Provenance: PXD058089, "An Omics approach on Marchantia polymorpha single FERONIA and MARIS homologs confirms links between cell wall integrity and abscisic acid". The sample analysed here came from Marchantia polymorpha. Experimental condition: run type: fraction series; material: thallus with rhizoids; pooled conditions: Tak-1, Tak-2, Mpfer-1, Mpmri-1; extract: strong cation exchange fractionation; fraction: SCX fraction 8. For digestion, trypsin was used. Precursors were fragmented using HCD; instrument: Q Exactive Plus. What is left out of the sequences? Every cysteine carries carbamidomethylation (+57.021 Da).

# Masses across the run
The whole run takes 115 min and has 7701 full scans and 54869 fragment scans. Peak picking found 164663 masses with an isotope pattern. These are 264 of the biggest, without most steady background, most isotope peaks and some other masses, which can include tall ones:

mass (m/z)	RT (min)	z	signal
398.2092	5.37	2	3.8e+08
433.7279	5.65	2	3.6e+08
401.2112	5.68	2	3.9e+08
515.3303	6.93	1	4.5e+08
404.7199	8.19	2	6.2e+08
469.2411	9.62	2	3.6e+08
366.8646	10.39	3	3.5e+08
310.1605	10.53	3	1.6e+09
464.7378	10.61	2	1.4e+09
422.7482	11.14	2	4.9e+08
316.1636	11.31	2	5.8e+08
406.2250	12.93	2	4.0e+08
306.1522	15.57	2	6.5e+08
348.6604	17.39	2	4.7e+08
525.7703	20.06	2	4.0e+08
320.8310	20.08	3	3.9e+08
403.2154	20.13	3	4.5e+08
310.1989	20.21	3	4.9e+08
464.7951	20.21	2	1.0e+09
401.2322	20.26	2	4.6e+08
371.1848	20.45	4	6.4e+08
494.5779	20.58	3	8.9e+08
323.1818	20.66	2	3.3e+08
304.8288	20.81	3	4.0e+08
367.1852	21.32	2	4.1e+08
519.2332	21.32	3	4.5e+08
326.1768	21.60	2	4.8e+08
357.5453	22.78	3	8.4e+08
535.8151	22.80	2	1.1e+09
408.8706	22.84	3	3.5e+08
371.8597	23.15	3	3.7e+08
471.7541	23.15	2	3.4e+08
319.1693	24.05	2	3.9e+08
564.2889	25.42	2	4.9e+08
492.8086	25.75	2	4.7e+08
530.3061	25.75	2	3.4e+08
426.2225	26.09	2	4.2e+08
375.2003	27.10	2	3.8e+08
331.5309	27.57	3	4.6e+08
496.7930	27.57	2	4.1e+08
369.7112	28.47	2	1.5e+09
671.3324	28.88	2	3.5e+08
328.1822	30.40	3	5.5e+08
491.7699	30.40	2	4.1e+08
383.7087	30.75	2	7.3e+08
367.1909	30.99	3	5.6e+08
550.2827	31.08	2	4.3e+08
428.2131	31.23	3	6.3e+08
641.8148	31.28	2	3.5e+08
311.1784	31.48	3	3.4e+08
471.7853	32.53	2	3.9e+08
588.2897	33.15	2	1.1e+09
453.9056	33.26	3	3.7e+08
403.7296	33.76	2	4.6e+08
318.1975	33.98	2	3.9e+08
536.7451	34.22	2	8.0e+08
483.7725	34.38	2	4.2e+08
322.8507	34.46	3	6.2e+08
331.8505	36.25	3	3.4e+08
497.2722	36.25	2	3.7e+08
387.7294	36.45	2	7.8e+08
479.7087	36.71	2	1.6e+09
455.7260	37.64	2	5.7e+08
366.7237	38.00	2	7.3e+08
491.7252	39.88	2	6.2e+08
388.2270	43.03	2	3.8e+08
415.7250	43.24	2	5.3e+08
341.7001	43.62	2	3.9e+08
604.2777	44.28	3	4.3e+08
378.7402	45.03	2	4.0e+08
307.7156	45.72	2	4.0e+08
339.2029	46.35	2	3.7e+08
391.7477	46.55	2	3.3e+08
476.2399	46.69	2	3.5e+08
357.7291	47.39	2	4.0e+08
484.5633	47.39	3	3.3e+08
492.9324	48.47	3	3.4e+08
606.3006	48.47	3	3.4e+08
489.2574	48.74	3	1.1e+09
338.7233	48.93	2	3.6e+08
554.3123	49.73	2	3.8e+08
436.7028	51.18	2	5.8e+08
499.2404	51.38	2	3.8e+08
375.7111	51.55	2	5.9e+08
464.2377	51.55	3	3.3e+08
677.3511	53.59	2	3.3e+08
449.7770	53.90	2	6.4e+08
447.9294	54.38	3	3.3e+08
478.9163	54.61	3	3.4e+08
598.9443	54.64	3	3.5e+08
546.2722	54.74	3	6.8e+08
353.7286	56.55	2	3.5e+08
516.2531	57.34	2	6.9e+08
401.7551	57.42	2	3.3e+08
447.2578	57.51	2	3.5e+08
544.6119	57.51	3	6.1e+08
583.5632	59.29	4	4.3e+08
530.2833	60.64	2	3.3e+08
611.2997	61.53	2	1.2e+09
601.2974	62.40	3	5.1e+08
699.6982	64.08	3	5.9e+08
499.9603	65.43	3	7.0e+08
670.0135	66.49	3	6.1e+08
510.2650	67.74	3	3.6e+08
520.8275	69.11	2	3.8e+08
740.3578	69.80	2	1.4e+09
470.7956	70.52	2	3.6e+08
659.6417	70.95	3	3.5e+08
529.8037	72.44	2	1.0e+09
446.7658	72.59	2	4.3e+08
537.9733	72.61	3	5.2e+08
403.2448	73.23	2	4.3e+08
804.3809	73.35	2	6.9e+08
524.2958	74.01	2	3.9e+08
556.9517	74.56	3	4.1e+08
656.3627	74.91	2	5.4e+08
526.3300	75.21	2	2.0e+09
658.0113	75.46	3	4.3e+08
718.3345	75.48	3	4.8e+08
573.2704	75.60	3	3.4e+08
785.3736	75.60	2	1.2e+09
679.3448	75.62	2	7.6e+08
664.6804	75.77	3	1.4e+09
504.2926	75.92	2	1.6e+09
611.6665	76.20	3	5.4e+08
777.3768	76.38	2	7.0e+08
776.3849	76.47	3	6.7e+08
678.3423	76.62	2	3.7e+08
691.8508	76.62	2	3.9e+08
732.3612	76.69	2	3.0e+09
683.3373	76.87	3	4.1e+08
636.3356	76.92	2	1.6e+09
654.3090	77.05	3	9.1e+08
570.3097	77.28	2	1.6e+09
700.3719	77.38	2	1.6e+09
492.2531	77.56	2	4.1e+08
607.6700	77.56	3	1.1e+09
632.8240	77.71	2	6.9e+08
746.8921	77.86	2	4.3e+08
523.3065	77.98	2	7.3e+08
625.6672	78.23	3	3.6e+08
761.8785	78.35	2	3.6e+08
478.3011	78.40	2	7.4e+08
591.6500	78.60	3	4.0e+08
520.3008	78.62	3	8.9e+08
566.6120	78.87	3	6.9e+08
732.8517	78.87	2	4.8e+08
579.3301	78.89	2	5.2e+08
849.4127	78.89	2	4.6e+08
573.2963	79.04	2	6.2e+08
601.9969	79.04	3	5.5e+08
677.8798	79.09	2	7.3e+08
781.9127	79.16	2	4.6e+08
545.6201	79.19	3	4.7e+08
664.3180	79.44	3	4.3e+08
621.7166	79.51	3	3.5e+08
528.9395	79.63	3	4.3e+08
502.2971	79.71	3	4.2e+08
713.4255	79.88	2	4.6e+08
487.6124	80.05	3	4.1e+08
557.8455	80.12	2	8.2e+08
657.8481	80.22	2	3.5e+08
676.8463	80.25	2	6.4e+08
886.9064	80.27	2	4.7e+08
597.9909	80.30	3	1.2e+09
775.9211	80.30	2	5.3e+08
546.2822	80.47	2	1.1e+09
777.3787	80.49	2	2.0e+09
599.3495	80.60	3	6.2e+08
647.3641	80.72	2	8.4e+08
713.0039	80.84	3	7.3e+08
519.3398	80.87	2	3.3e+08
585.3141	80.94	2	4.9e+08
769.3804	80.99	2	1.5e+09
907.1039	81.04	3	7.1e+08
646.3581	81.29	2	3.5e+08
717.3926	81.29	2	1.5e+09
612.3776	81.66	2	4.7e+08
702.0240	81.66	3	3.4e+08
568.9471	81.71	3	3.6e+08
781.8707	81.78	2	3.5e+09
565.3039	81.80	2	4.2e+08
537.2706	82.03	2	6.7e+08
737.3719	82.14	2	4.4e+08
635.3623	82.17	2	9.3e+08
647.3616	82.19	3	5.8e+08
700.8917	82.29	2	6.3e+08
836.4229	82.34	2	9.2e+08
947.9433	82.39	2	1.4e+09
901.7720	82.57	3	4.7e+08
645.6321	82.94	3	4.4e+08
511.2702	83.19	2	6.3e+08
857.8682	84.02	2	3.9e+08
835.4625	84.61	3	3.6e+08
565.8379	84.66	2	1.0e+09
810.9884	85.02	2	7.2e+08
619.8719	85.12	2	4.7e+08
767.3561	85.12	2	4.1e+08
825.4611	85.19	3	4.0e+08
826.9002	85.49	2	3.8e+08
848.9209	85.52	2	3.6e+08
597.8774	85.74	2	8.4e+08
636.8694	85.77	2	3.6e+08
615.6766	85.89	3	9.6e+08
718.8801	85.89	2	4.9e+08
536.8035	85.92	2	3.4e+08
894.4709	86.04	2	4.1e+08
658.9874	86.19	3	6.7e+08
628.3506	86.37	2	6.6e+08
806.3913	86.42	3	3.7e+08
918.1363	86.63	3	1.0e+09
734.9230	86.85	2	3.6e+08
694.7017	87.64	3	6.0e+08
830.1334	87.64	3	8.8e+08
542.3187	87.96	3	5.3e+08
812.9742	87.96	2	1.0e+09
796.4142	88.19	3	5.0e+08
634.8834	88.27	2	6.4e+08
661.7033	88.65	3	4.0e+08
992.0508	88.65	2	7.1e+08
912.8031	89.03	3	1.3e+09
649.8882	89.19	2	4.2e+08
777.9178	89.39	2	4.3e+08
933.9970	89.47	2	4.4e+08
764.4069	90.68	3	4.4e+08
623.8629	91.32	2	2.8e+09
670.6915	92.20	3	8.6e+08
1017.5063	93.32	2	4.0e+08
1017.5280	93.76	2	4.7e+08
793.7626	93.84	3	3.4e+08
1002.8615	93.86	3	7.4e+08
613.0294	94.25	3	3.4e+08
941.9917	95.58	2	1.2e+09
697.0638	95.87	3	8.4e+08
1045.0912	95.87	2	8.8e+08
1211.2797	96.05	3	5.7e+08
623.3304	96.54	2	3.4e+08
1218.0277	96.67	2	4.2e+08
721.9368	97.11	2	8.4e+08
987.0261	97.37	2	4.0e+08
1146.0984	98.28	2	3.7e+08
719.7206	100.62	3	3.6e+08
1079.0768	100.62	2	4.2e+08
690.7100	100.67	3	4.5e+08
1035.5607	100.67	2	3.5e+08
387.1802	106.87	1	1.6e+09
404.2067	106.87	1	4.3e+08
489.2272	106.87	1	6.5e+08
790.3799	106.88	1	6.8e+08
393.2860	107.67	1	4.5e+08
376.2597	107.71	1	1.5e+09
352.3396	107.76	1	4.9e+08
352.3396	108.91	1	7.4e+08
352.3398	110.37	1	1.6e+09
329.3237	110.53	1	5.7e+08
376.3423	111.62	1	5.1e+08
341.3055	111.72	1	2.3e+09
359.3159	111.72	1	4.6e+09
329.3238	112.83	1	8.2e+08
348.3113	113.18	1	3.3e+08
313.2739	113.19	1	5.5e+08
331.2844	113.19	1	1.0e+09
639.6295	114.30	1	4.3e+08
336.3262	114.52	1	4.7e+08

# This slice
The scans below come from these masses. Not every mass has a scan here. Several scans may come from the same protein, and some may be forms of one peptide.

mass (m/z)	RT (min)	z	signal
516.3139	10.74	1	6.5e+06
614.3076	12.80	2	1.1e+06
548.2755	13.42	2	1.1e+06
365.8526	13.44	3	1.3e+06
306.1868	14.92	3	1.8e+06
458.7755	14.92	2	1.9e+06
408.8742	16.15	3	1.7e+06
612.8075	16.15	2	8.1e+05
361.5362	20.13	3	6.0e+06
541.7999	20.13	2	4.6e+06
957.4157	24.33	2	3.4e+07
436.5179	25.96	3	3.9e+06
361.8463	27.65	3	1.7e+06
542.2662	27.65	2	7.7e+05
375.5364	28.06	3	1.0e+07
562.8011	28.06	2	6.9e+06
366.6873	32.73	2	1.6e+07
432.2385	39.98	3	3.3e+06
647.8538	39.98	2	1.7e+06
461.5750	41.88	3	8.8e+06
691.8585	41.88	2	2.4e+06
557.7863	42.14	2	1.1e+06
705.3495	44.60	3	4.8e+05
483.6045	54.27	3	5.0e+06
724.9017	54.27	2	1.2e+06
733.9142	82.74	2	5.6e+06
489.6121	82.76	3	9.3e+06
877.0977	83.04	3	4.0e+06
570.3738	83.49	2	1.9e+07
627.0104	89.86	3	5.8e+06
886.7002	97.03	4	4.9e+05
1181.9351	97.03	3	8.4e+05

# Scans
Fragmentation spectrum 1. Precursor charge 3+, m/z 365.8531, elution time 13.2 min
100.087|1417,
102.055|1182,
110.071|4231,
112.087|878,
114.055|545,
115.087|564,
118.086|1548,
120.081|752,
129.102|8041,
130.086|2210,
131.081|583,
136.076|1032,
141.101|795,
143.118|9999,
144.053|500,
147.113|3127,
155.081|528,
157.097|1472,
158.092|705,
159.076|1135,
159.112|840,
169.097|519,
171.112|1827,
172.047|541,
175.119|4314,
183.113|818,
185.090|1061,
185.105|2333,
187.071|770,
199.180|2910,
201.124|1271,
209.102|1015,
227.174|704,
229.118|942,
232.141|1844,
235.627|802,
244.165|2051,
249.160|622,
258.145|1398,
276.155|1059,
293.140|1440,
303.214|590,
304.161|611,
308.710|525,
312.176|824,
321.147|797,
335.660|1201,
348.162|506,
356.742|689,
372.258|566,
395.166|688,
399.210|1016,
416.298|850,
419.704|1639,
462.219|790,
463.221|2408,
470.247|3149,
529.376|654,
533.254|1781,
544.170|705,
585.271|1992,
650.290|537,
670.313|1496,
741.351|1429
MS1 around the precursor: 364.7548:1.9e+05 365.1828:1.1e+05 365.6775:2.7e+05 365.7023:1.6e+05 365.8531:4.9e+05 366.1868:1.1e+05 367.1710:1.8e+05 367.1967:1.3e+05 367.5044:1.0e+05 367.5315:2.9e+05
Candidates: {"GLSPAHAGEEK": 0.99}
Protein: Phosphate transporter (AXG93_138s1020, A0A176VNG2)
Explained peaks:
102.055  imm E
110.071  imm H
129.102  y1-H2O
130.086  y1-NH3
143.118  a2
147.113  y1
171.112  b2
258.145  b3
276.155  y2
335.660  y6(2+)
395.166  int HAGE
419.704  y8(2+)
462.219  y4
463.221  y9(2+)
533.254  y5
670.313  y6
741.351  y7

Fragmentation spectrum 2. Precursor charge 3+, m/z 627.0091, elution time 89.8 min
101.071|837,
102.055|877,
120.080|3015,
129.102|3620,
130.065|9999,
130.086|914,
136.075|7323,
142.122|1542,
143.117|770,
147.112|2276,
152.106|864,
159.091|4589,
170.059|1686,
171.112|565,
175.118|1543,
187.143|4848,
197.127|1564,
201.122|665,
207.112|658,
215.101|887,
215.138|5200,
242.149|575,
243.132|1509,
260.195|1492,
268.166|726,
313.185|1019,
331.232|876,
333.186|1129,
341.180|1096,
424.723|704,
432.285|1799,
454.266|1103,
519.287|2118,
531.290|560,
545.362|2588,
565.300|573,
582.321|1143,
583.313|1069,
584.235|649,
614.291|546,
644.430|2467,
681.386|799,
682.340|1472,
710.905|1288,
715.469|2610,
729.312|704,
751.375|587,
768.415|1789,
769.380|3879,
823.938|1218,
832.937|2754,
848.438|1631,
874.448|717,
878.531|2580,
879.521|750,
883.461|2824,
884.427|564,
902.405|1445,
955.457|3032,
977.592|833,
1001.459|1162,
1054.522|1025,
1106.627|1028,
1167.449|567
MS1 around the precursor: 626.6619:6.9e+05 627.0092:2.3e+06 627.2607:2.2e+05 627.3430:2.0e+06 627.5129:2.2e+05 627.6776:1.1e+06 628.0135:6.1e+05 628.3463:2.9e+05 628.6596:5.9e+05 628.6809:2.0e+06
Candidates: {"LTEDGEKEVYAVLTALK": 0.99}
Protein: Nucleotide-diphospho-sugar transferase domain-containing protein (AXG93_461s1180, A0A176VEH4)
Explained peaks:
102.055  imm E
129.102  y1-H2O
130.086  y1-NH3
136.075  imm Y
143.117  int AV-CO
147.112  y1
171.112  int AV
187.143  a2
197.127  b2-H2O
215.138  b2
260.195  y2
331.232  y3
432.285  y4
545.362  y5
644.430  y6
710.905  y13(2+)
715.469  y7
768.415  y14(2+)
823.938  y15-H2O(2+)
832.937  y15(2+)
874.448  y16-H2O(2+)
878.531  y8
883.461  y16(2+)
902.405  b8
977.592  y9
1106.627  y10

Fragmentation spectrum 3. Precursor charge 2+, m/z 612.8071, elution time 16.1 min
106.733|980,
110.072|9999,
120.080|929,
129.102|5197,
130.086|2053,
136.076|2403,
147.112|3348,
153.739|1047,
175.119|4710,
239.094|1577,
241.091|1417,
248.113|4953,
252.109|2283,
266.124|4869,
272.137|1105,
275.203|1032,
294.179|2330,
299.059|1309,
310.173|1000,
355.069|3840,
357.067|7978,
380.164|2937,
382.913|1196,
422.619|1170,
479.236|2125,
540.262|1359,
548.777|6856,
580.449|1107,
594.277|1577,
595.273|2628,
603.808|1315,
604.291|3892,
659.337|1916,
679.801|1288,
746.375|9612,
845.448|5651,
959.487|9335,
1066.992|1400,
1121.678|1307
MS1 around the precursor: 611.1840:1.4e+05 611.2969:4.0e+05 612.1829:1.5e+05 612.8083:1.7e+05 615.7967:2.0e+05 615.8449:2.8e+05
Candidates: {"GAHNVSAQEVGR": 0.99}
Protein: RING-type domain-containing protein (Mp_5g01480, A0AAF6BDT6)
Explained peaks:
110.072  imm H
175.119  y1
248.113  b3-H2O
252.109  int HN
266.124  b3
380.164  b4
479.236  b5
540.262  y10-NH3(2+)
548.777  y10(2+)
603.808  precursor-H2O(2+)
604.291  precursor-NH3(2+)
659.337  y6
746.375  y7
845.448  y8
959.487  y9

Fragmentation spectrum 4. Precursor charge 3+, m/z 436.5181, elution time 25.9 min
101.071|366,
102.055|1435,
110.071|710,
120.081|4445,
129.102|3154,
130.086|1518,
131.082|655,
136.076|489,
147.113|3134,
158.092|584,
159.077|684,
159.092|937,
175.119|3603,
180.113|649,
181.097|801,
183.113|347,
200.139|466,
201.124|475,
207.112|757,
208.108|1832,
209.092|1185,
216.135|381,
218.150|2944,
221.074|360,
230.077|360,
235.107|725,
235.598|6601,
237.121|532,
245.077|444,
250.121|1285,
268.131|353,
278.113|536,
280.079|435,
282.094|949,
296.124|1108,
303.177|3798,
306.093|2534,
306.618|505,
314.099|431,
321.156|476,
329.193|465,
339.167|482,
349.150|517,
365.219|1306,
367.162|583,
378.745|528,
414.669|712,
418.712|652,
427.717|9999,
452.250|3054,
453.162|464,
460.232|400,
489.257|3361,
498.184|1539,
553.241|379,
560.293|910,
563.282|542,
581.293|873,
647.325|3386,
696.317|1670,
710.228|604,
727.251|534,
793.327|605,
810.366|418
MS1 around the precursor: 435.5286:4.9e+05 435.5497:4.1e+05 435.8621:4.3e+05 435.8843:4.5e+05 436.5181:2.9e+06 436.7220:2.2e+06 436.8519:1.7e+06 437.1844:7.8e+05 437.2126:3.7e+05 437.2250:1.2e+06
Candidates: no peptide assigned

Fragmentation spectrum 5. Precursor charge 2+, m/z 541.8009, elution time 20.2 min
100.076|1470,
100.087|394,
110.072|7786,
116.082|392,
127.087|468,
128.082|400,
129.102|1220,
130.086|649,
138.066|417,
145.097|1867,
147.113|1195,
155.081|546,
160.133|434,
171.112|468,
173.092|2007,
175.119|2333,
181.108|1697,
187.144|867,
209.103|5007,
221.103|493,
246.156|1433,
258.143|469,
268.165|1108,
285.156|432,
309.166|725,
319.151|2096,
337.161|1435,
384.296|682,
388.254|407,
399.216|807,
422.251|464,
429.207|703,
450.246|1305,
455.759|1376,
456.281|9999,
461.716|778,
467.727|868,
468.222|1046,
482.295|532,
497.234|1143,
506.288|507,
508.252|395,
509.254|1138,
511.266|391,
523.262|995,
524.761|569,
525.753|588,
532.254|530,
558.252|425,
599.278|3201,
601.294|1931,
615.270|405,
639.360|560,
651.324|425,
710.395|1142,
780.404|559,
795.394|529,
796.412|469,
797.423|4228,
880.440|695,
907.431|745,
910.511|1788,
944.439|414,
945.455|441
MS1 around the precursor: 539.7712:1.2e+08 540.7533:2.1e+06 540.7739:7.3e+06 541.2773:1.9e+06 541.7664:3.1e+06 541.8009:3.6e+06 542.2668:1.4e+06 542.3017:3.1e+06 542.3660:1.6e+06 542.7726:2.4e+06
Candidates: {"ATLSANHLQK": 0.99}
Protein: Dolichyl-diphosphooligosaccharide--protein glycosyltransferase subunit 2 (AXG93_3105s1190, A0A176WLM7)
Explained peaks:
110.072  imm H
129.102  y1-H2O
130.086  y1-NH3
145.097  a2
147.113  y1
155.081  b2-H2O
173.092  b2
258.143  y2-NH3
268.165  b3-H2O
388.254  y3
399.216  y7(2+)
455.759  y8(2+)
506.288  y9(2+)
639.360  y5
710.395  y6
780.404  y7-NH3
797.423  y7
910.511  y8

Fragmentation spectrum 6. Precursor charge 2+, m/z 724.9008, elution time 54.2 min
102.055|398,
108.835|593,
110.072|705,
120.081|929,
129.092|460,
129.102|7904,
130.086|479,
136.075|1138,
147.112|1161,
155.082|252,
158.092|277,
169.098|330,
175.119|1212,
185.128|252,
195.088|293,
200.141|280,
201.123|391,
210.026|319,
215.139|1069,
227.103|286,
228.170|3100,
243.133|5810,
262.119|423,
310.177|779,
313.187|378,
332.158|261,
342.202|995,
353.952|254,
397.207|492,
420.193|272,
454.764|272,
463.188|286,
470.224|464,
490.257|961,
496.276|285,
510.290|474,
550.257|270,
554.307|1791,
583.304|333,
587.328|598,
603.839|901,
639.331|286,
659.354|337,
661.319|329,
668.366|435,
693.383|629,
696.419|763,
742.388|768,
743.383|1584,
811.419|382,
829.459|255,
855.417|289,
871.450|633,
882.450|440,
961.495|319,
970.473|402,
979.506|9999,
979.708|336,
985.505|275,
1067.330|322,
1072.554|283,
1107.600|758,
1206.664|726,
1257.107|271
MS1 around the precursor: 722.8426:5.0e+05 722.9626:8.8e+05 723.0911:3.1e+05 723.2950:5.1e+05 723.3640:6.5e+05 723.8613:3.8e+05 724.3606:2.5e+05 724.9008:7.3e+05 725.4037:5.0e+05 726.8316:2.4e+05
Candidates: {"IEVKPATAELSYK": 0.99}
Protein: Dolichyl-diphosphooligosaccharide--protein glycosyltransferase subunit 2 (AXG93_3105s1190, A0A176WLM7)
Explained peaks:
102.055  imm E
129.102  y1-H2O
130.086  y1-NH3
136.075  imm Y
147.112  y1
169.098  int PA
201.123  int LS
215.139  a2
228.170  int VK
243.133  b2
310.177  y2
342.202  b3
397.207  y3
470.224  int PATAE
490.257  y9(2+)
510.290  y4
554.307  y10(2+)
583.304  int PATAEL
603.839  y11(2+)
639.331  y5
659.354  y12-H2O(2+)
668.366  y12(2+)
811.419  y7
882.450  y8
961.495  y9-H2O
979.506  y9
1107.600  y10
1206.664  y11

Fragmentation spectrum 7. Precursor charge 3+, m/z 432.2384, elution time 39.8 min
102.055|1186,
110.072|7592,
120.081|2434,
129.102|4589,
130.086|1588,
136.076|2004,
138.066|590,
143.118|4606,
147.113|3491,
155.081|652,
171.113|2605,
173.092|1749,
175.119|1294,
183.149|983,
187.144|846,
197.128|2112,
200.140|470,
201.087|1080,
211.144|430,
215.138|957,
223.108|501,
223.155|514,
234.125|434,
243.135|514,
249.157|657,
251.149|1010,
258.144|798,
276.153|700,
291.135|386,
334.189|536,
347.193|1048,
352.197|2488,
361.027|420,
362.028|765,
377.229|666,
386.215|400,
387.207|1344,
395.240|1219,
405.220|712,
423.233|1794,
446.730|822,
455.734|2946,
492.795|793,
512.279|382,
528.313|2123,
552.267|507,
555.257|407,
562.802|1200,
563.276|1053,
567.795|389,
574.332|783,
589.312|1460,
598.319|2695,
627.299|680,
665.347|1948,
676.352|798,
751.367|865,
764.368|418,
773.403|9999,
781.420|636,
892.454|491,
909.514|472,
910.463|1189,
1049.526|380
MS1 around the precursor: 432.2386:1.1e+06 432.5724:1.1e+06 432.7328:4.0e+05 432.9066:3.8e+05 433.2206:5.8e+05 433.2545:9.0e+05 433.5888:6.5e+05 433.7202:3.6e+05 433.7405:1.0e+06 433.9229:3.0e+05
Candidates: {"VATLHPLSEAEK": 0.99}
Protein: Dolichyl-diphosphooligosaccharide--protein glycosyltransferase subunit 2 (AXG93_3105s1190, A0A176WLM7)
Explained peaks:
102.055  imm E
110.072  imm H
129.102  y1-H2O
130.086  y1-NH3
143.118  a2
147.113  y1
155.081  int AT-H2O
171.113  b2
173.092  int AT
183.149  int PL-CO
187.144  int TL-CO
197.128  int TL-H2O
201.087  int EA
211.144  int PL
215.138  int TL
223.155  int LH-CO
251.149  int LH
258.144  y2-H2O
276.153  y2
334.189  int TLH-H2O
347.193  y3
352.197  int TLH
387.207  y7(2+)
423.233  int ATLH
446.730  y8-H2O(2+)
455.734  y8(2+)
512.279  y9(2+)
562.802  y10(2+)
589.312  y11-H2O(2+)
598.319  y11(2+)
627.299  int PLSEAE
676.352  y6
773.403  y7
892.454  y8-H2O
910.463  y8

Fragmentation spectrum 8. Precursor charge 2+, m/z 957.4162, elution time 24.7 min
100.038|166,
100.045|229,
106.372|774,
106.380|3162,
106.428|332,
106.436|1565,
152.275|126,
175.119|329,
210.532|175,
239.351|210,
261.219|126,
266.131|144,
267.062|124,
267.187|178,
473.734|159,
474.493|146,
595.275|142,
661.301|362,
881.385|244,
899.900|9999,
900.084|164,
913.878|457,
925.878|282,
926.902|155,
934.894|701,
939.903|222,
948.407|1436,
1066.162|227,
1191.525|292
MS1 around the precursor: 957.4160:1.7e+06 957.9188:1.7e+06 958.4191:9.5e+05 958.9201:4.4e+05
Candidates: no confident match

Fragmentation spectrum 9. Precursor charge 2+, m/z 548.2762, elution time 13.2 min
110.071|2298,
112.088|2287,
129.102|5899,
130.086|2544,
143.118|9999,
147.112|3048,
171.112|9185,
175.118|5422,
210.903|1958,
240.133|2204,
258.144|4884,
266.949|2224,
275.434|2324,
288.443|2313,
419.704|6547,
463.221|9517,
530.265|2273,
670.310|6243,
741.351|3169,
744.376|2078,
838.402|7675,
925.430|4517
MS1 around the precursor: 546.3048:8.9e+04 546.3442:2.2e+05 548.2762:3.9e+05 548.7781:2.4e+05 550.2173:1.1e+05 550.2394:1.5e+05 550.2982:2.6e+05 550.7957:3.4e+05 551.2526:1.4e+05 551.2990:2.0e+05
Same neutral mass as scan 1, in a different charge state and at about the same time. Shared peaks include scan 1's b2, b3, y1, y6, y7, y8(2+) and y9(2+).
Candidates: {"GLSPAHAGEEK": 0.99}
Protein: Phosphate transporter (AXG93_138s1020, A0A176VNG2)
Explained peaks:
110.071  imm H
129.102  y1-H2O
130.086  y1-NH3
143.118  a2
147.112  y1
171.112  b2
240.133  b3-H2O
258.144  b3
419.704  y8(2+)
463.221  y9(2+)
670.310  y6
741.351  y7
838.402  y8
925.430  y9

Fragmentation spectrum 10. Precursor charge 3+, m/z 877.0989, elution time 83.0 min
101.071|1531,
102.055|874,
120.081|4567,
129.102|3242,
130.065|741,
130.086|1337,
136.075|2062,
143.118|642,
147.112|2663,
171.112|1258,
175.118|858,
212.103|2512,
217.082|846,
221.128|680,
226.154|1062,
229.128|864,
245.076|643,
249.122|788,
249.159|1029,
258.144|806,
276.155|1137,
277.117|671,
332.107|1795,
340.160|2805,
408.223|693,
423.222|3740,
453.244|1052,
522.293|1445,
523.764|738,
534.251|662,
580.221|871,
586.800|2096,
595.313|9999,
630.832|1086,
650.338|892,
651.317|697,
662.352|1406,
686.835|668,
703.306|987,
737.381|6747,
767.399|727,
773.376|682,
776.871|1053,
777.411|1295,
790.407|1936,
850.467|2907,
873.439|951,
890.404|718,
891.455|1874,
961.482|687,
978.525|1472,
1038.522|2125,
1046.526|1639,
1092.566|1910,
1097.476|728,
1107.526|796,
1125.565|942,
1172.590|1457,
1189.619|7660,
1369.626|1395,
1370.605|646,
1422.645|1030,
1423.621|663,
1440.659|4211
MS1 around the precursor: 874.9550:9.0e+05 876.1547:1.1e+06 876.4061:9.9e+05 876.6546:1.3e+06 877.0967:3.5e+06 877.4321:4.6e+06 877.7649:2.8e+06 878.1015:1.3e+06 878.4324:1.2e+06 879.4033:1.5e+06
Candidates: {"KYEQLQTFSEDAPNQISQVFEK": 0.99}
Protein: RNA polymerase Rpb4/RPC9 core domain-containing protein (AXG93_3507s1220, A0A176VEI9)
Explained peaks:
101.071  imm Q
102.055  imm E
120.081  imm F
129.102  y1-H2O
130.086  y1-NH3
136.075  imm Y
147.112  y1
212.103  int PN
217.082  int SE
221.128  int TF-CO
245.076  int ED
249.122  int TF
258.144  y2-H2O
276.155  y2
277.117  int FE
332.107  int SED
340.160  int PNQ
423.222  y3
453.244  int PNQI
522.293  y4
534.251  int YEQL
586.800  y10-NH3(2+)
595.313  y10(2+)
630.832  y11(2+)
662.352  b5
737.381  y6
773.376  b6-NH3
790.407  b6
850.467  y7
873.439  b7-H2O
890.404  b15(2+)
891.455  b7
978.525  y8
1038.522  b8
1092.566  y9
1125.565  b9
1172.590  y10-NH3
1189.619  y10
1369.626  b11
1422.645  b12-H2O
1440.659  b12

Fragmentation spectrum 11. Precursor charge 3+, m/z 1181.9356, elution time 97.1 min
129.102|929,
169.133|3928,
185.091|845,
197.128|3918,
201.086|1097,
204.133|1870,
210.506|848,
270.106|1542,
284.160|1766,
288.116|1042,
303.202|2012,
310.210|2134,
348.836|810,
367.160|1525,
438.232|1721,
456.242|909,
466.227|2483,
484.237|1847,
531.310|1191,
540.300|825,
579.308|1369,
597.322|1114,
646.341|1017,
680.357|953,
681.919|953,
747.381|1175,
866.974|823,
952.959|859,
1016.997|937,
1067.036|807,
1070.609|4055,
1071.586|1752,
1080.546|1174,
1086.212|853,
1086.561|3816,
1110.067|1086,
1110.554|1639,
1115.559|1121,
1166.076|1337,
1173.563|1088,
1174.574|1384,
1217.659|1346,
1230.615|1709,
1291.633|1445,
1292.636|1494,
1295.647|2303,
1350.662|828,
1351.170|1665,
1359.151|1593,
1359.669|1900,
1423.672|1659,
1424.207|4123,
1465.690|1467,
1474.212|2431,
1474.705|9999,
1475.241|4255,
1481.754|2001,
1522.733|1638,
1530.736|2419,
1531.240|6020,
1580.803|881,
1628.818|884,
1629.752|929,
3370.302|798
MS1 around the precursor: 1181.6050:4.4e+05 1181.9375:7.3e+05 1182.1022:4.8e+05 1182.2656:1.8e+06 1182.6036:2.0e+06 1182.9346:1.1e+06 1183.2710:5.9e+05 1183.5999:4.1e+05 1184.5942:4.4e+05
Candidates: {"EASPVLTEQELQSVEGDHIYTFPLLTDLDVGK": 0.90}
Protein: Dolichyl-diphosphooligosaccharide--protein glycosyltransferase subunit 2 (AXG93_3105s1190, A0A176WLM7)
Explained peaks:
129.102  y1-H2O
201.086  b2
204.133  y2
270.106  b3-H2O
284.160  int SPV
288.116  b3
303.202  y3
310.210  int PVL
367.160  b4-H2O
456.242  a5
466.227  b5-H2O
484.237  b5
531.310  y5
540.300  int PVLTE
579.308  b6-H2O
597.322  b6
646.341  y6
680.357  b7-H2O
747.381  y7
1016.997  y18(2+)
1070.609  y10
1086.212  y29(3+)
1110.067  y20(2+)
1217.659  y11
1230.615  y22(2+)
1350.662  y24-NH3(2+)
1351.170  y24-NH3(2+)+i
1423.672  y25(2+)
1465.690  y26-NH3(2+)
1474.212  y26(2+)
1481.754  y13
1530.736  y27(2+)
1531.240  y27(2+)+i
1628.818  y29(2+)

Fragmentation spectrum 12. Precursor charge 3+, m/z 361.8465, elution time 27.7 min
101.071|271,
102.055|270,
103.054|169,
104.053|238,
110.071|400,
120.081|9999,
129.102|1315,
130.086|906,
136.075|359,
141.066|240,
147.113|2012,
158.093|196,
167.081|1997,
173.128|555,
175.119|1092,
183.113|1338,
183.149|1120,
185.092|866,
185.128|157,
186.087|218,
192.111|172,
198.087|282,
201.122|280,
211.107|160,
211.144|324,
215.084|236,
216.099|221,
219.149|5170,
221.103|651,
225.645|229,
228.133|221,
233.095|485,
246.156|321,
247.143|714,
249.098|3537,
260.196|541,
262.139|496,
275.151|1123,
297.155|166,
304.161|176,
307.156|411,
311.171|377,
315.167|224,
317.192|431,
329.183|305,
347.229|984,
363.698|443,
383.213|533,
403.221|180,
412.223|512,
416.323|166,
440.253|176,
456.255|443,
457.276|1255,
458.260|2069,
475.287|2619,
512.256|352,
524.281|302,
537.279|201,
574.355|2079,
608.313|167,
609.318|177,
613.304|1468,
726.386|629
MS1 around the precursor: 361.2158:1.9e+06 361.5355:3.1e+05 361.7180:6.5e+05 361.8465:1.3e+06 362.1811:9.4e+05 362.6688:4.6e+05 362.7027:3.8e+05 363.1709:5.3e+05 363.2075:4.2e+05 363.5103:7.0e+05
Candidates: {"EMPLTEHAR": 0.90}
Protein: U1-type domain-containing protein (AXG93_2508s1100, A0A176WDE9)
Explained peaks:
102.055  a1
104.053  imm M
110.071  imm H
158.093  y1-NH3
175.119  y1
192.111  y3(2+)
233.095  a2
246.156  y2
275.151  y7(3+)
307.156  y5(2+)
363.698  y6(2+)
383.213  y3
403.221  y7-H2O(2+)
412.223  y7(2+)
512.256  y4
613.304  y5
726.386  y6

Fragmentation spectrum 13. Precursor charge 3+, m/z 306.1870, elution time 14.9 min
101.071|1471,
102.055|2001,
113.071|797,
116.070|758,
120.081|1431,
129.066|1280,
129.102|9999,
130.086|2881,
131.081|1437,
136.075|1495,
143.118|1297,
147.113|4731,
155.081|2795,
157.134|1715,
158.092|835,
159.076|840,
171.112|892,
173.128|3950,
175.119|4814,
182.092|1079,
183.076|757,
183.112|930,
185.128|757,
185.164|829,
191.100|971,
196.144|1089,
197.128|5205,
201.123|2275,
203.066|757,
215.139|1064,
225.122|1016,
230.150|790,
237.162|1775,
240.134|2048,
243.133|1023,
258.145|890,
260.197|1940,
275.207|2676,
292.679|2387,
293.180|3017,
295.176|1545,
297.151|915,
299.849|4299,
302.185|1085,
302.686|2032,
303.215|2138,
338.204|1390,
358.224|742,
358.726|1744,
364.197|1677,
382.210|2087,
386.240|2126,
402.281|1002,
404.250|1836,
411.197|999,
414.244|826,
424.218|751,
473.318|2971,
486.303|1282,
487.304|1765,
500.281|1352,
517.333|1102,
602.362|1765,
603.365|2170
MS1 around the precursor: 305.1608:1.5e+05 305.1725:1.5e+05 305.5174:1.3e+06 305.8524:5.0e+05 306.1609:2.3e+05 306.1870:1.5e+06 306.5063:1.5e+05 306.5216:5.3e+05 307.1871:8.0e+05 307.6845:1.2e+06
Candidates: {"QLASIEKK": 0.99}
Protein: Lectin 2a (Mp_1g22380, A0AAF6AT37)
Explained peaks:
101.071  a1
102.055  imm E
129.102  y1-H2O
130.086  y1-NH3
147.113  y1
225.122  b2-NH3
275.207  y2
295.176  b3-H2O
302.686  y5(2+)
338.204  y6(2+)
382.210  b4-H2O
386.240  y3-H2O
404.250  y3
517.333  y4

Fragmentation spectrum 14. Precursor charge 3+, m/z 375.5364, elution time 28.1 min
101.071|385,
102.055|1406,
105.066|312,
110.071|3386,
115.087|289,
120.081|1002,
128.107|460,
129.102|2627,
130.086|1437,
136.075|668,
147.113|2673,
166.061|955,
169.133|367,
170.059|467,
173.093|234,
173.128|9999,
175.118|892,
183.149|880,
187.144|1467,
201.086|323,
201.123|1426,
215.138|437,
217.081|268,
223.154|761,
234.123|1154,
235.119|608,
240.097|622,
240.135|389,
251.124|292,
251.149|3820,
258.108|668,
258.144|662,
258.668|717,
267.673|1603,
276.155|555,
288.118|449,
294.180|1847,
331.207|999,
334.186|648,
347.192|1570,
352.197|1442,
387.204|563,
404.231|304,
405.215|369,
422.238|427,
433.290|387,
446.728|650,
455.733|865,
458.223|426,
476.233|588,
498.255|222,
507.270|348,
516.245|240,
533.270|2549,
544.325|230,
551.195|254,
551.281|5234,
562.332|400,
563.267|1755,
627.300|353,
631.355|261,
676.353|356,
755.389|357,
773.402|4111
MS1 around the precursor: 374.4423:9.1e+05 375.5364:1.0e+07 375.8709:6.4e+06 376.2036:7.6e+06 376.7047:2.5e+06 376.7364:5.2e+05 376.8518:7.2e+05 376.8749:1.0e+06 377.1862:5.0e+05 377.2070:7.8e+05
Against scan 7, the neutral mass is about 170.11 Da lighter. Recurring here: scan 7's y1, y2, y3, y6, y7, y7(2+) and y8(2+).
Candidates: {"TLHPLSEAEK": 0.99}
Protein: Dolichyl-diphosphooligosaccharide--protein glycosyltransferase subunit 2 (AXG93_3105s1190, A0A176WLM7)
Explained peaks:
102.055  imm E
110.071  imm H
129.102  y1-H2O
130.086  y1-NH3
147.113  y1
187.144  a2
215.138  b2
258.144  y2-H2O
276.155  y2
288.118  int SEA
334.186  b3-H2O
347.192  y3
352.197  b3
387.204  y7(2+)
446.728  y8-H2O(2+)
455.733  y8(2+)
458.223  y4-H2O
476.233  y4
498.255  int PLSEA
544.325  b5-H2O
562.332  b5
563.267  y5
627.300  int PLSEAE
631.355  b6-H2O
676.353  y6
755.389  y7-H2O
773.402  y7

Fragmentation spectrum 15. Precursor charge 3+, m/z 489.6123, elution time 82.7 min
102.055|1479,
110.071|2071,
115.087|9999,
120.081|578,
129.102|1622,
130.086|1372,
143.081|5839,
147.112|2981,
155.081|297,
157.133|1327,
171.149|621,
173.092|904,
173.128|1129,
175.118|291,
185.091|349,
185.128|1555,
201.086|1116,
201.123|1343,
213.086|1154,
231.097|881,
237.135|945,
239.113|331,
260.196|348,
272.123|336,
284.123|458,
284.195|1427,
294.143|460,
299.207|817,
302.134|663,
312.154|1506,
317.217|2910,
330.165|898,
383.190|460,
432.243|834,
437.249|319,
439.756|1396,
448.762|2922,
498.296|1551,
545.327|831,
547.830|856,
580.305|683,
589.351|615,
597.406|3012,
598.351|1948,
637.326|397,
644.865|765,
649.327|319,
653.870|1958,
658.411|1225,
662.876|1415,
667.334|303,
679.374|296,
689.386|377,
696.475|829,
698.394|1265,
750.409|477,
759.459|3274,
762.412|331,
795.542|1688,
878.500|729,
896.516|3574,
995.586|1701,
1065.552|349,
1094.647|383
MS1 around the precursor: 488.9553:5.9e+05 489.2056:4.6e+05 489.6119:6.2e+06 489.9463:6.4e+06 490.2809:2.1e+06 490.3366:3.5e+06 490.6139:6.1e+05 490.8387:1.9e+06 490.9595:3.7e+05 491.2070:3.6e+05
Candidates: {"AAETVVHTLLDGLK": 0.99}
Protein: Dolichyl-diphosphooligosaccharide--protein glycosyltransferase subunit 2 (AXG93_3105s1190, A0A176WLM7)
Explained peaks:
102.055  imm E
110.071  imm H
115.087  a2
129.102  y1-H2O
130.086  y1-NH3
143.081  b2
147.112  y1
173.092  int AE-CO
173.128  int TV-CO
201.086  int AE
201.123  int TV
213.086  int ET-H2O
231.097  int ET
237.135  int VH
239.113  int HT
260.196  y2
272.123  b3
284.123  int AET-H2O
299.207  y3-H2O
302.134  int AET
312.154  int ETV-H2O
317.217  y3
330.165  int ETV
432.243  y4
437.249  int TVVH
439.756  y8-H2O(2+)
448.762  y8(2+)
498.296  y9(2+)
545.327  y5
547.830  y10(2+)
589.351  y11-H2O(2+)
598.351  y11(2+)
653.870  y12-H2O(2+)
658.411  y6
662.876  y12(2+)
689.386  y13-H2O(2+)
698.394  y13(2+)
759.459  y7
878.500  y8-H2O
896.516  y8
995.586  y9
1094.647  y10

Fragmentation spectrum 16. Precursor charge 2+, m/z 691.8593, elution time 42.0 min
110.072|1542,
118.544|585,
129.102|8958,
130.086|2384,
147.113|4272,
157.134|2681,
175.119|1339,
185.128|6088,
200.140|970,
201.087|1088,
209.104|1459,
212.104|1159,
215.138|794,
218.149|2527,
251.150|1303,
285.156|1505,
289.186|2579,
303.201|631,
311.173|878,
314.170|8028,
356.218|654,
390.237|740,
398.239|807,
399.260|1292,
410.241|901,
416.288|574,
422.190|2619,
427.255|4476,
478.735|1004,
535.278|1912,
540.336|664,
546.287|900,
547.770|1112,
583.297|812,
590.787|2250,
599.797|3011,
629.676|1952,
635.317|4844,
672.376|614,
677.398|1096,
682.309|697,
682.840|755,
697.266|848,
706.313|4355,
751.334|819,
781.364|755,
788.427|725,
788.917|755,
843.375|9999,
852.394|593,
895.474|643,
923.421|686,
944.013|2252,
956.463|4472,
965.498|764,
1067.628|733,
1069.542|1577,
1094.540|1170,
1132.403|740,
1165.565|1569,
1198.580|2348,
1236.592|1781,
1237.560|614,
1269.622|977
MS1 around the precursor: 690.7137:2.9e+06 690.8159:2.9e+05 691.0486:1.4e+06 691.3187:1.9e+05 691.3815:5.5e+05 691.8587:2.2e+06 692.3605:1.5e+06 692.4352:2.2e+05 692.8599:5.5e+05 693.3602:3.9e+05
Candidates: {"IAELLHCQEAAK": 0.99}
Protein: Dolichyl-diphosphooligosaccharide--protein glycosyltransferase subunit 2 (AXG93_3105s1190, A0A176WLM7)
Explained peaks:
110.072  imm H
129.102  y1-H2O
130.086  y1-NH3
147.113  y1
157.134  a2
185.128  b2
200.140  y2-H2O
201.087  int AE
218.149  y2
251.150  int LH
289.186  y3
314.170  b3
356.218  int ELL
399.260  a4
422.190  y7(2+)
427.255  b4
478.735  y8(2+)
535.278  y9(2+)
540.336  b5
546.287  y5
547.770  b9(2+)
590.787  y10-H2O(2+)
599.797  y10(2+)
635.317  y11(2+)
677.398  b6
706.313  y6
843.375  y7
956.463  y8
965.498  b8
1069.542  y9
1094.540  b9
1165.565  b10
1198.580  y10
1236.592  b11
1269.622  y11

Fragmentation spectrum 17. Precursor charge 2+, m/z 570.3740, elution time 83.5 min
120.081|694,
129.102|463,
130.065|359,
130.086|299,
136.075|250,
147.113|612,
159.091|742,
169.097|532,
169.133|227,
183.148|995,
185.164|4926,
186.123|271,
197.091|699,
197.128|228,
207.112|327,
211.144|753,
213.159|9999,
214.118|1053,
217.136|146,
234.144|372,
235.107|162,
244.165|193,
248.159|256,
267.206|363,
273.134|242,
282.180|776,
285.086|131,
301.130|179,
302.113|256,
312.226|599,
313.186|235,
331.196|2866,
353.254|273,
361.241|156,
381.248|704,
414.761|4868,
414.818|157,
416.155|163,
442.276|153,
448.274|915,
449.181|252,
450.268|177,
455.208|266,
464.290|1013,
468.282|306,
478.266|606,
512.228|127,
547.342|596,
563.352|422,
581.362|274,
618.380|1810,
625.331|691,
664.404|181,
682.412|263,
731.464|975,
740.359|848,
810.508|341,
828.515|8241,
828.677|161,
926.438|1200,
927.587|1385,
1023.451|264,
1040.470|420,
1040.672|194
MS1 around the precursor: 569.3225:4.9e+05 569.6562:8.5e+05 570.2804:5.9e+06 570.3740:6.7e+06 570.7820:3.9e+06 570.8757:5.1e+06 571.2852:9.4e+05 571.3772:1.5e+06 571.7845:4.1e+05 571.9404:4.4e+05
Candidates: {"VLVPLAVSLTK": 0.99}
Protein: Dolichyl-diphosphooligosaccharide--protein glycosyltransferase subunit 2 (AXG93_3105s1190, A0A176WLM7)
Explained peaks:
129.102  y1-H2O
130.086  y1-NH3
147.113  y1
169.133  int VP-CO
183.148  int PL-CO
185.164  a2
197.128  int VP
211.144  int PL
213.159  b2
248.159  y2
282.180  int PLA
312.226  b3
361.241  y3
381.248  int VPLA
414.761  y8(2+)
448.274  y4
464.290  y9(2+)
468.282  int PLAVS
547.342  y5
581.362  int PLAVSL
618.380  y6
731.464  y7
810.508  y8-H2O
828.515  y8
927.587  y9
1040.672  y10

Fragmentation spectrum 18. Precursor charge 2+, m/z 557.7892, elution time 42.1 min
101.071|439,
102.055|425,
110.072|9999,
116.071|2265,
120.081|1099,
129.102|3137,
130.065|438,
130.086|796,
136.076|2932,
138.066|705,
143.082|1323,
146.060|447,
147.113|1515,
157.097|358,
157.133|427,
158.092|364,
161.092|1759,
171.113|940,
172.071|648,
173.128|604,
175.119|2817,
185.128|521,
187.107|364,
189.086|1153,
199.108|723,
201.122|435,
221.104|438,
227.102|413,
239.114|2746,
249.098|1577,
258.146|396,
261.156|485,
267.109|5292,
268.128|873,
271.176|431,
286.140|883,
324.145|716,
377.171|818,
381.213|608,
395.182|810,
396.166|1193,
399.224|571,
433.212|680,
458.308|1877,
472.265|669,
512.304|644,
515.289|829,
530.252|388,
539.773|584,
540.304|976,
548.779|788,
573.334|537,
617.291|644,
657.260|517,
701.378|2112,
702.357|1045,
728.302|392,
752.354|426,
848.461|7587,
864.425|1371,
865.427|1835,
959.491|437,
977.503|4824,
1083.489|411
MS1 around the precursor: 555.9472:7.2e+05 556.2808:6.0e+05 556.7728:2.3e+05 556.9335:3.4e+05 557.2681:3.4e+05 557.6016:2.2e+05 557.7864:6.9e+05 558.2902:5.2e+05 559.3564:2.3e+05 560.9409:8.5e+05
Candidates: {"HEFQDAVLR": 0.90}
Protein: HECT-type E3 ubiquitin transferase (AXG93_4022s1170, A0A176W0W9)
Explained peaks:
101.071  imm Q
102.055  imm E
110.072  imm H
120.081  imm F
158.092  y1-NH3
171.113  int AV
175.119  y1
239.114  a2
249.098  b2-H2O
267.109  b2
271.176  y2-NH3
286.140  int DAV
396.166  b3-H2O
399.224  int DAVL
458.308  y4
548.779  precursor-H2O(2+)
573.334  y5
657.260  b5
728.302  b6
848.461  y7
959.491  y8-H2O
977.503  y8

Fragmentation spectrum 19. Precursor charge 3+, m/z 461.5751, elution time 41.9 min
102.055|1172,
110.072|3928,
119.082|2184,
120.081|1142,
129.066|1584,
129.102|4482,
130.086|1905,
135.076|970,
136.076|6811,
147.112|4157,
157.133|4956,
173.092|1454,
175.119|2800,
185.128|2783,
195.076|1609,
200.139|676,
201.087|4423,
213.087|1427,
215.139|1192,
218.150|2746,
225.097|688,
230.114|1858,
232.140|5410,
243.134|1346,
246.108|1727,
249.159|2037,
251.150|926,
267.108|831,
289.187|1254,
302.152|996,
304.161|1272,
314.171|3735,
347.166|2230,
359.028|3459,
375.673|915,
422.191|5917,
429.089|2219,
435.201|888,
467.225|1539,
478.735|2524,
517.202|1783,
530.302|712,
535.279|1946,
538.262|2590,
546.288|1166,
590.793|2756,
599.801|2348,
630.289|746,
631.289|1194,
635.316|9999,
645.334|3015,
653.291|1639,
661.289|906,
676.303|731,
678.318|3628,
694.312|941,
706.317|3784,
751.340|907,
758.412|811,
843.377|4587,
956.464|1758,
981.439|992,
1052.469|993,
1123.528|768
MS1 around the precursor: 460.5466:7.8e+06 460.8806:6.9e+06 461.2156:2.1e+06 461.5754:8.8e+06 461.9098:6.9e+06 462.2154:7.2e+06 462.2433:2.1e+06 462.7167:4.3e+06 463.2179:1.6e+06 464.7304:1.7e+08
The same neutral mass as scan 16, in a different charge state and at about the same time. The peaks in common include scan 16's y6, y7, y7(2+), y8, y8(2+), y9(2+), y10(2+) and y11(2+).
Candidates: {"IAELLHCQEAAK": 0.99}
Protein: Dolichyl-diphosphooligosaccharide--protein glycosyltransferase subunit 2 (AXG93_3105s1190, A0A176WLM7)
Explained peaks:
102.055  imm E
110.072  imm H
129.102  y1-H2O
130.086  y1-NH3
147.112  y1
157.133  a2
173.092  int AE-CO
185.128  b2
200.139  y2-H2O
201.087  int AE
215.139  int EL-CO
218.150  y2
243.134  int EL
251.150  int LH
289.187  y3
314.171  b3
422.191  y7(2+)
478.735  y8(2+)
535.279  y9(2+)
546.288  y5
590.793  y10-H2O(2+)
599.801  y10(2+)
635.316  y11(2+)
706.317  y6
843.377  y7
956.464  y8
Likely also present: YSHEIPDAYER, 3+, precursor 460.55. Ions: y1 175.119, y2 304.161, y3 467.225, b4 517.202, y4 538.262, b5 630.289, y5 653.291

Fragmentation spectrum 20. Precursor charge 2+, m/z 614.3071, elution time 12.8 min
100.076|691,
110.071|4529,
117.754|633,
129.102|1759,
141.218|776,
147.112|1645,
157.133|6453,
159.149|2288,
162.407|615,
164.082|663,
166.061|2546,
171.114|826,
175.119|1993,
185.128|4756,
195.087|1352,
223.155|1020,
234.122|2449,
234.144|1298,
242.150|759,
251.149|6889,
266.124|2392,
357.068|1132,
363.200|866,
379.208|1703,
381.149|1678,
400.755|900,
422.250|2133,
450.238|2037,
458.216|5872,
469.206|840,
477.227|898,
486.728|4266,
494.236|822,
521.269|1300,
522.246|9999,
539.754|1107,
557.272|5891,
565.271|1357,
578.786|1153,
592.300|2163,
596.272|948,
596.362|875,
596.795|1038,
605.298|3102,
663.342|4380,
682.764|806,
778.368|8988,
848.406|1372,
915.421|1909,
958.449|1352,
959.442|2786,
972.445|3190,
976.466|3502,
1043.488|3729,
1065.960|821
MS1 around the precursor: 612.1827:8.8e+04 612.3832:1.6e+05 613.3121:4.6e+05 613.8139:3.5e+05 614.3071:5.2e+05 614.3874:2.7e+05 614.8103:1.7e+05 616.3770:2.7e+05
Candidates: {"AIAGHDAAASTSR": 0.99}
Protein: Uncharacterized protein (Mp_3g16150, A0AAF6B1C5)
Explained peaks:
110.071  imm H
157.133  a2
175.119  y1
185.128  b2
195.087  int GH
242.150  int IAG
266.124  int AGH
363.200  y3
379.208  int IAGH
381.149  int AGHD
422.250  a5
450.238  b5
458.216  y9(2+)
486.728  y10(2+)
521.269  y5
522.246  y11(2+)
565.271  b6
578.786  y12(2+)
592.300  y6
605.298  precursor-H2O(2+)
663.342  y7
778.368  y8
915.421  y9
972.445  y10
1043.488  y11

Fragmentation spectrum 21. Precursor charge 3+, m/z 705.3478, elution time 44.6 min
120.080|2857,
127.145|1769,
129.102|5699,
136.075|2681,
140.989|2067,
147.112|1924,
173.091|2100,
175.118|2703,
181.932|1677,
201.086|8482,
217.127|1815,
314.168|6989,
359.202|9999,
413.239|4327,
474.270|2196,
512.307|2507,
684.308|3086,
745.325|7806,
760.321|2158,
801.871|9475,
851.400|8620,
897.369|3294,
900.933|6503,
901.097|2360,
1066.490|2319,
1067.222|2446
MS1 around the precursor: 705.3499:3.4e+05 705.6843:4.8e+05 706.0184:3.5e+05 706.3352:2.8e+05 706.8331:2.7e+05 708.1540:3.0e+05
Candidates: {"AEIVVIANGNHVHDNGDPSR": 0.90}
Protein: Uncharacterized protein (Mp_3g16150, A0AAF6B1C5)
Explained peaks:
173.091  a2
175.118  y1
201.086  b2
314.168  b3
359.202  y3
413.239  b4
512.307  b5
745.325  y14(2+)
760.321  y7
801.871  y15(2+)
851.400  y16(2+)
897.369  y8
900.933  y17(2+)

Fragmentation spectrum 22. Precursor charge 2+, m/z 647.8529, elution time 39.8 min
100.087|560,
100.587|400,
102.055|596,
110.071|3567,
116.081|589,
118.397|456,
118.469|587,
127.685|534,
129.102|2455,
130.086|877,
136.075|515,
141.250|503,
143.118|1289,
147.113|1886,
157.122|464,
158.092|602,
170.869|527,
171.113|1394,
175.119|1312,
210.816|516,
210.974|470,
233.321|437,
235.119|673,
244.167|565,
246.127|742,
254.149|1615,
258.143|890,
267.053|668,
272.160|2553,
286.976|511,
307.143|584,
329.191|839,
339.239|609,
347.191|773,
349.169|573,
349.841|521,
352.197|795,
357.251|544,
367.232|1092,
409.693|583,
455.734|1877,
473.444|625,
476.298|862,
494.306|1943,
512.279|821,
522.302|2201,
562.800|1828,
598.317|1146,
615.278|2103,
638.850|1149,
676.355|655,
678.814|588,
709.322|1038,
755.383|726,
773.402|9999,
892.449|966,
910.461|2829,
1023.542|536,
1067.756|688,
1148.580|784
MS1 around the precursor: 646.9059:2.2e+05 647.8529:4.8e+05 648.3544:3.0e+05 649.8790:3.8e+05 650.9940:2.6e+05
The same neutral mass as scan 7, in a different charge state and at about the same time. Shared peaks include scan 7's y3, y6, y7, y8, y8(2+), y9(2+), y10(2+) and y11(2+).
Candidates: {"VATLHPLSEAEK": 0.99}
Protein: Dolichyl-diphosphooligosaccharide--protein glycosyltransferase subunit 2 (AXG93_3105s1190, A0A176WLM7)
Explained peaks:
102.055  imm E
110.071  imm H
129.102  y1-H2O
130.086  y1-NH3
143.118  a2
147.113  y1
171.113  b2
235.119  int HP
244.167  a3
254.149  b3-H2O
258.143  y2-H2O
272.160  b3
347.191  y3
352.197  int TLH
367.232  b4-H2O
455.734  y8(2+)
494.306  a5
512.279  y9(2+)
522.302  b5
562.800  y10(2+)
598.317  y11(2+)
638.850  precursor-H2O(2+)
676.355  y6
773.402  y7
892.449  y8-H2O
910.461  y8
1023.542  y9

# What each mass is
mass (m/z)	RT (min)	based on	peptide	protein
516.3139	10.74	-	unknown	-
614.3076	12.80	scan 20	AIAGHDAAASTSR	Uncharacterized protein (A0AAF6B1C5)
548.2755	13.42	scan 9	GLSPAHAGEEK	Phosphate transporter (A0A176VNG2)
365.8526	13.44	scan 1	GLSPAHAGEEK	Phosphate transporter (A0A176VNG2)
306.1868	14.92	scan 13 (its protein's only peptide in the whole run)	QLASIEKK	Lectin 2a (A0AAF6AT37) (rests on one peptide)
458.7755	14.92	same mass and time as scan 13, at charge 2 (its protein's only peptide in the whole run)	QLASIEKK	Lectin 2a (A0AAF6AT37) (rests on one peptide)
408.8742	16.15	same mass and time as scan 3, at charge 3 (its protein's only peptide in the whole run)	GAHNVSAQEVGR	RING-type domain-containing protein (A0AAF6BDT6) (rests on one peptide)
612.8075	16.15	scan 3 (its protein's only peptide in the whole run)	GAHNVSAQEVGR	RING-type domain-containing protein (A0AAF6BDT6) (rests on one peptide)
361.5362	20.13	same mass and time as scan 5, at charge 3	ATLSANHLQK	Dolichyl-diphosphooligosaccharide--protein glycosyltransferase subunit 2 (A0A176WLM7)
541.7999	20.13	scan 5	ATLSANHLQK	Dolichyl-diphosphooligosaccharide--protein glycosyltransferase subunit 2 (A0A176WLM7)
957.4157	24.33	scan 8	unknown	-
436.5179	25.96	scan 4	unknown	-
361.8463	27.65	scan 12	EMPLTEHAR	U1-type domain-containing protein (A0A176WDE9)
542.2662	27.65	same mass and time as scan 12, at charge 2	EMPLTEHAR	U1-type domain-containing protein (A0A176WDE9)
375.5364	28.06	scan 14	TLHPLSEAEK	Dolichyl-diphosphooligosaccharide--protein glycosyltransferase subunit 2 (A0A176WLM7)
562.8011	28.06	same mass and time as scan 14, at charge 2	TLHPLSEAEK	Dolichyl-diphosphooligosaccharide--protein glycosyltransferase subunit 2 (A0A176WLM7)
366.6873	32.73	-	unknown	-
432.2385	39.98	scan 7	VATLHPLSEAEK	Dolichyl-diphosphooligosaccharide--protein glycosyltransferase subunit 2 (A0A176WLM7)
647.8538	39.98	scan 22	VATLHPLSEAEK	Dolichyl-diphosphooligosaccharide--protein glycosyltransferase subunit 2 (A0A176WLM7)
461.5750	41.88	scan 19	IAELLHCQEAAK	Dolichyl-diphosphooligosaccharide--protein glycosyltransferase subunit 2 (A0A176WLM7)
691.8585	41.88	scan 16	IAELLHCQEAAK	Dolichyl-diphosphooligosaccharide--protein glycosyltransferase subunit 2 (A0A176WLM7)
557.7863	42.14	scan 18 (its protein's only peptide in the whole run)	HEFQDAVLR	HECT-type E3 ubiquitin transferase (A0A176W0W9) (rests on one peptide)
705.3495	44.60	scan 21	AEIVVIANGNHVHDNGDPSR	Uncharacterized protein (A0AAF6B1C5)
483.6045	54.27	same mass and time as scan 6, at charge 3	IEVKPATAELSYK	Dolichyl-diphosphooligosaccharide--protein glycosyltransferase subunit 2 (A0A176WLM7)
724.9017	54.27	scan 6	IEVKPATAELSYK	Dolichyl-diphosphooligosaccharide--protein glycosyltransferase subunit 2 (A0A176WLM7)
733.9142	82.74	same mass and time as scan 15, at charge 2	AAETVVHTLLDGLK	Dolichyl-diphosphooligosaccharide--protein glycosyltransferase subunit 2 (A0A176WLM7)
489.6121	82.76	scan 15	AAETVVHTLLDGLK	Dolichyl-diphosphooligosaccharide--protein glycosyltransferase subunit 2 (A0A176WLM7)
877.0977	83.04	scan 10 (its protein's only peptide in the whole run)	KYEQLQTFSEDAPNQISQVFEK	RNA polymerase Rpb4/RPC9 core domain-containing protein (A0A176VEI9) (rests on one peptide)
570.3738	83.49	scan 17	VLVPLAVSLTK	Dolichyl-diphosphooligosaccharide--protein glycosyltransferase subunit 2 (A0A176WLM7)
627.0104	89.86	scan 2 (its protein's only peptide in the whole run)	LTEDGEKEVYAVLTALK	Nucleotide-diphospho-sugar transferase domain-containing protein (A0A176VEH4) (rests on one peptide)
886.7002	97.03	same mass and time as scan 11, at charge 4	EASPVLTEQELQSVEGDHIYTFPLLTDLDVGK	Dolichyl-diphosphooligosaccharide--protein glycosyltransferase subunit 2 (A0A176WLM7)
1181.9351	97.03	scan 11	EASPVLTEQELQSVEGDHIYTFPLLTDLDVGK	Dolichyl-diphosphooligosaccharide--protein glycosyltransferase subunit 2 (A0A176WLM7)

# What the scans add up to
- Scans 5, 6, 7, 11, 14, 15, 16, 17, 19 and 22: 8 peptides of Dolichyl-diphosphooligosaccharide--protein glycosyltransferase subunit 2 (AXG93_3105s1190, A0A176WLM7). These scans cover residues 24-35, 99-124, 313-323, 362-393, 398-410 and 458-467 of its 695 residues.
- Scans 20 and 21: 2 peptides of Uncharacterized protein (Mp_3g16150, A0AAF6B1C5). These scans cover residues 143-162 and 578-590 of its 677 residues.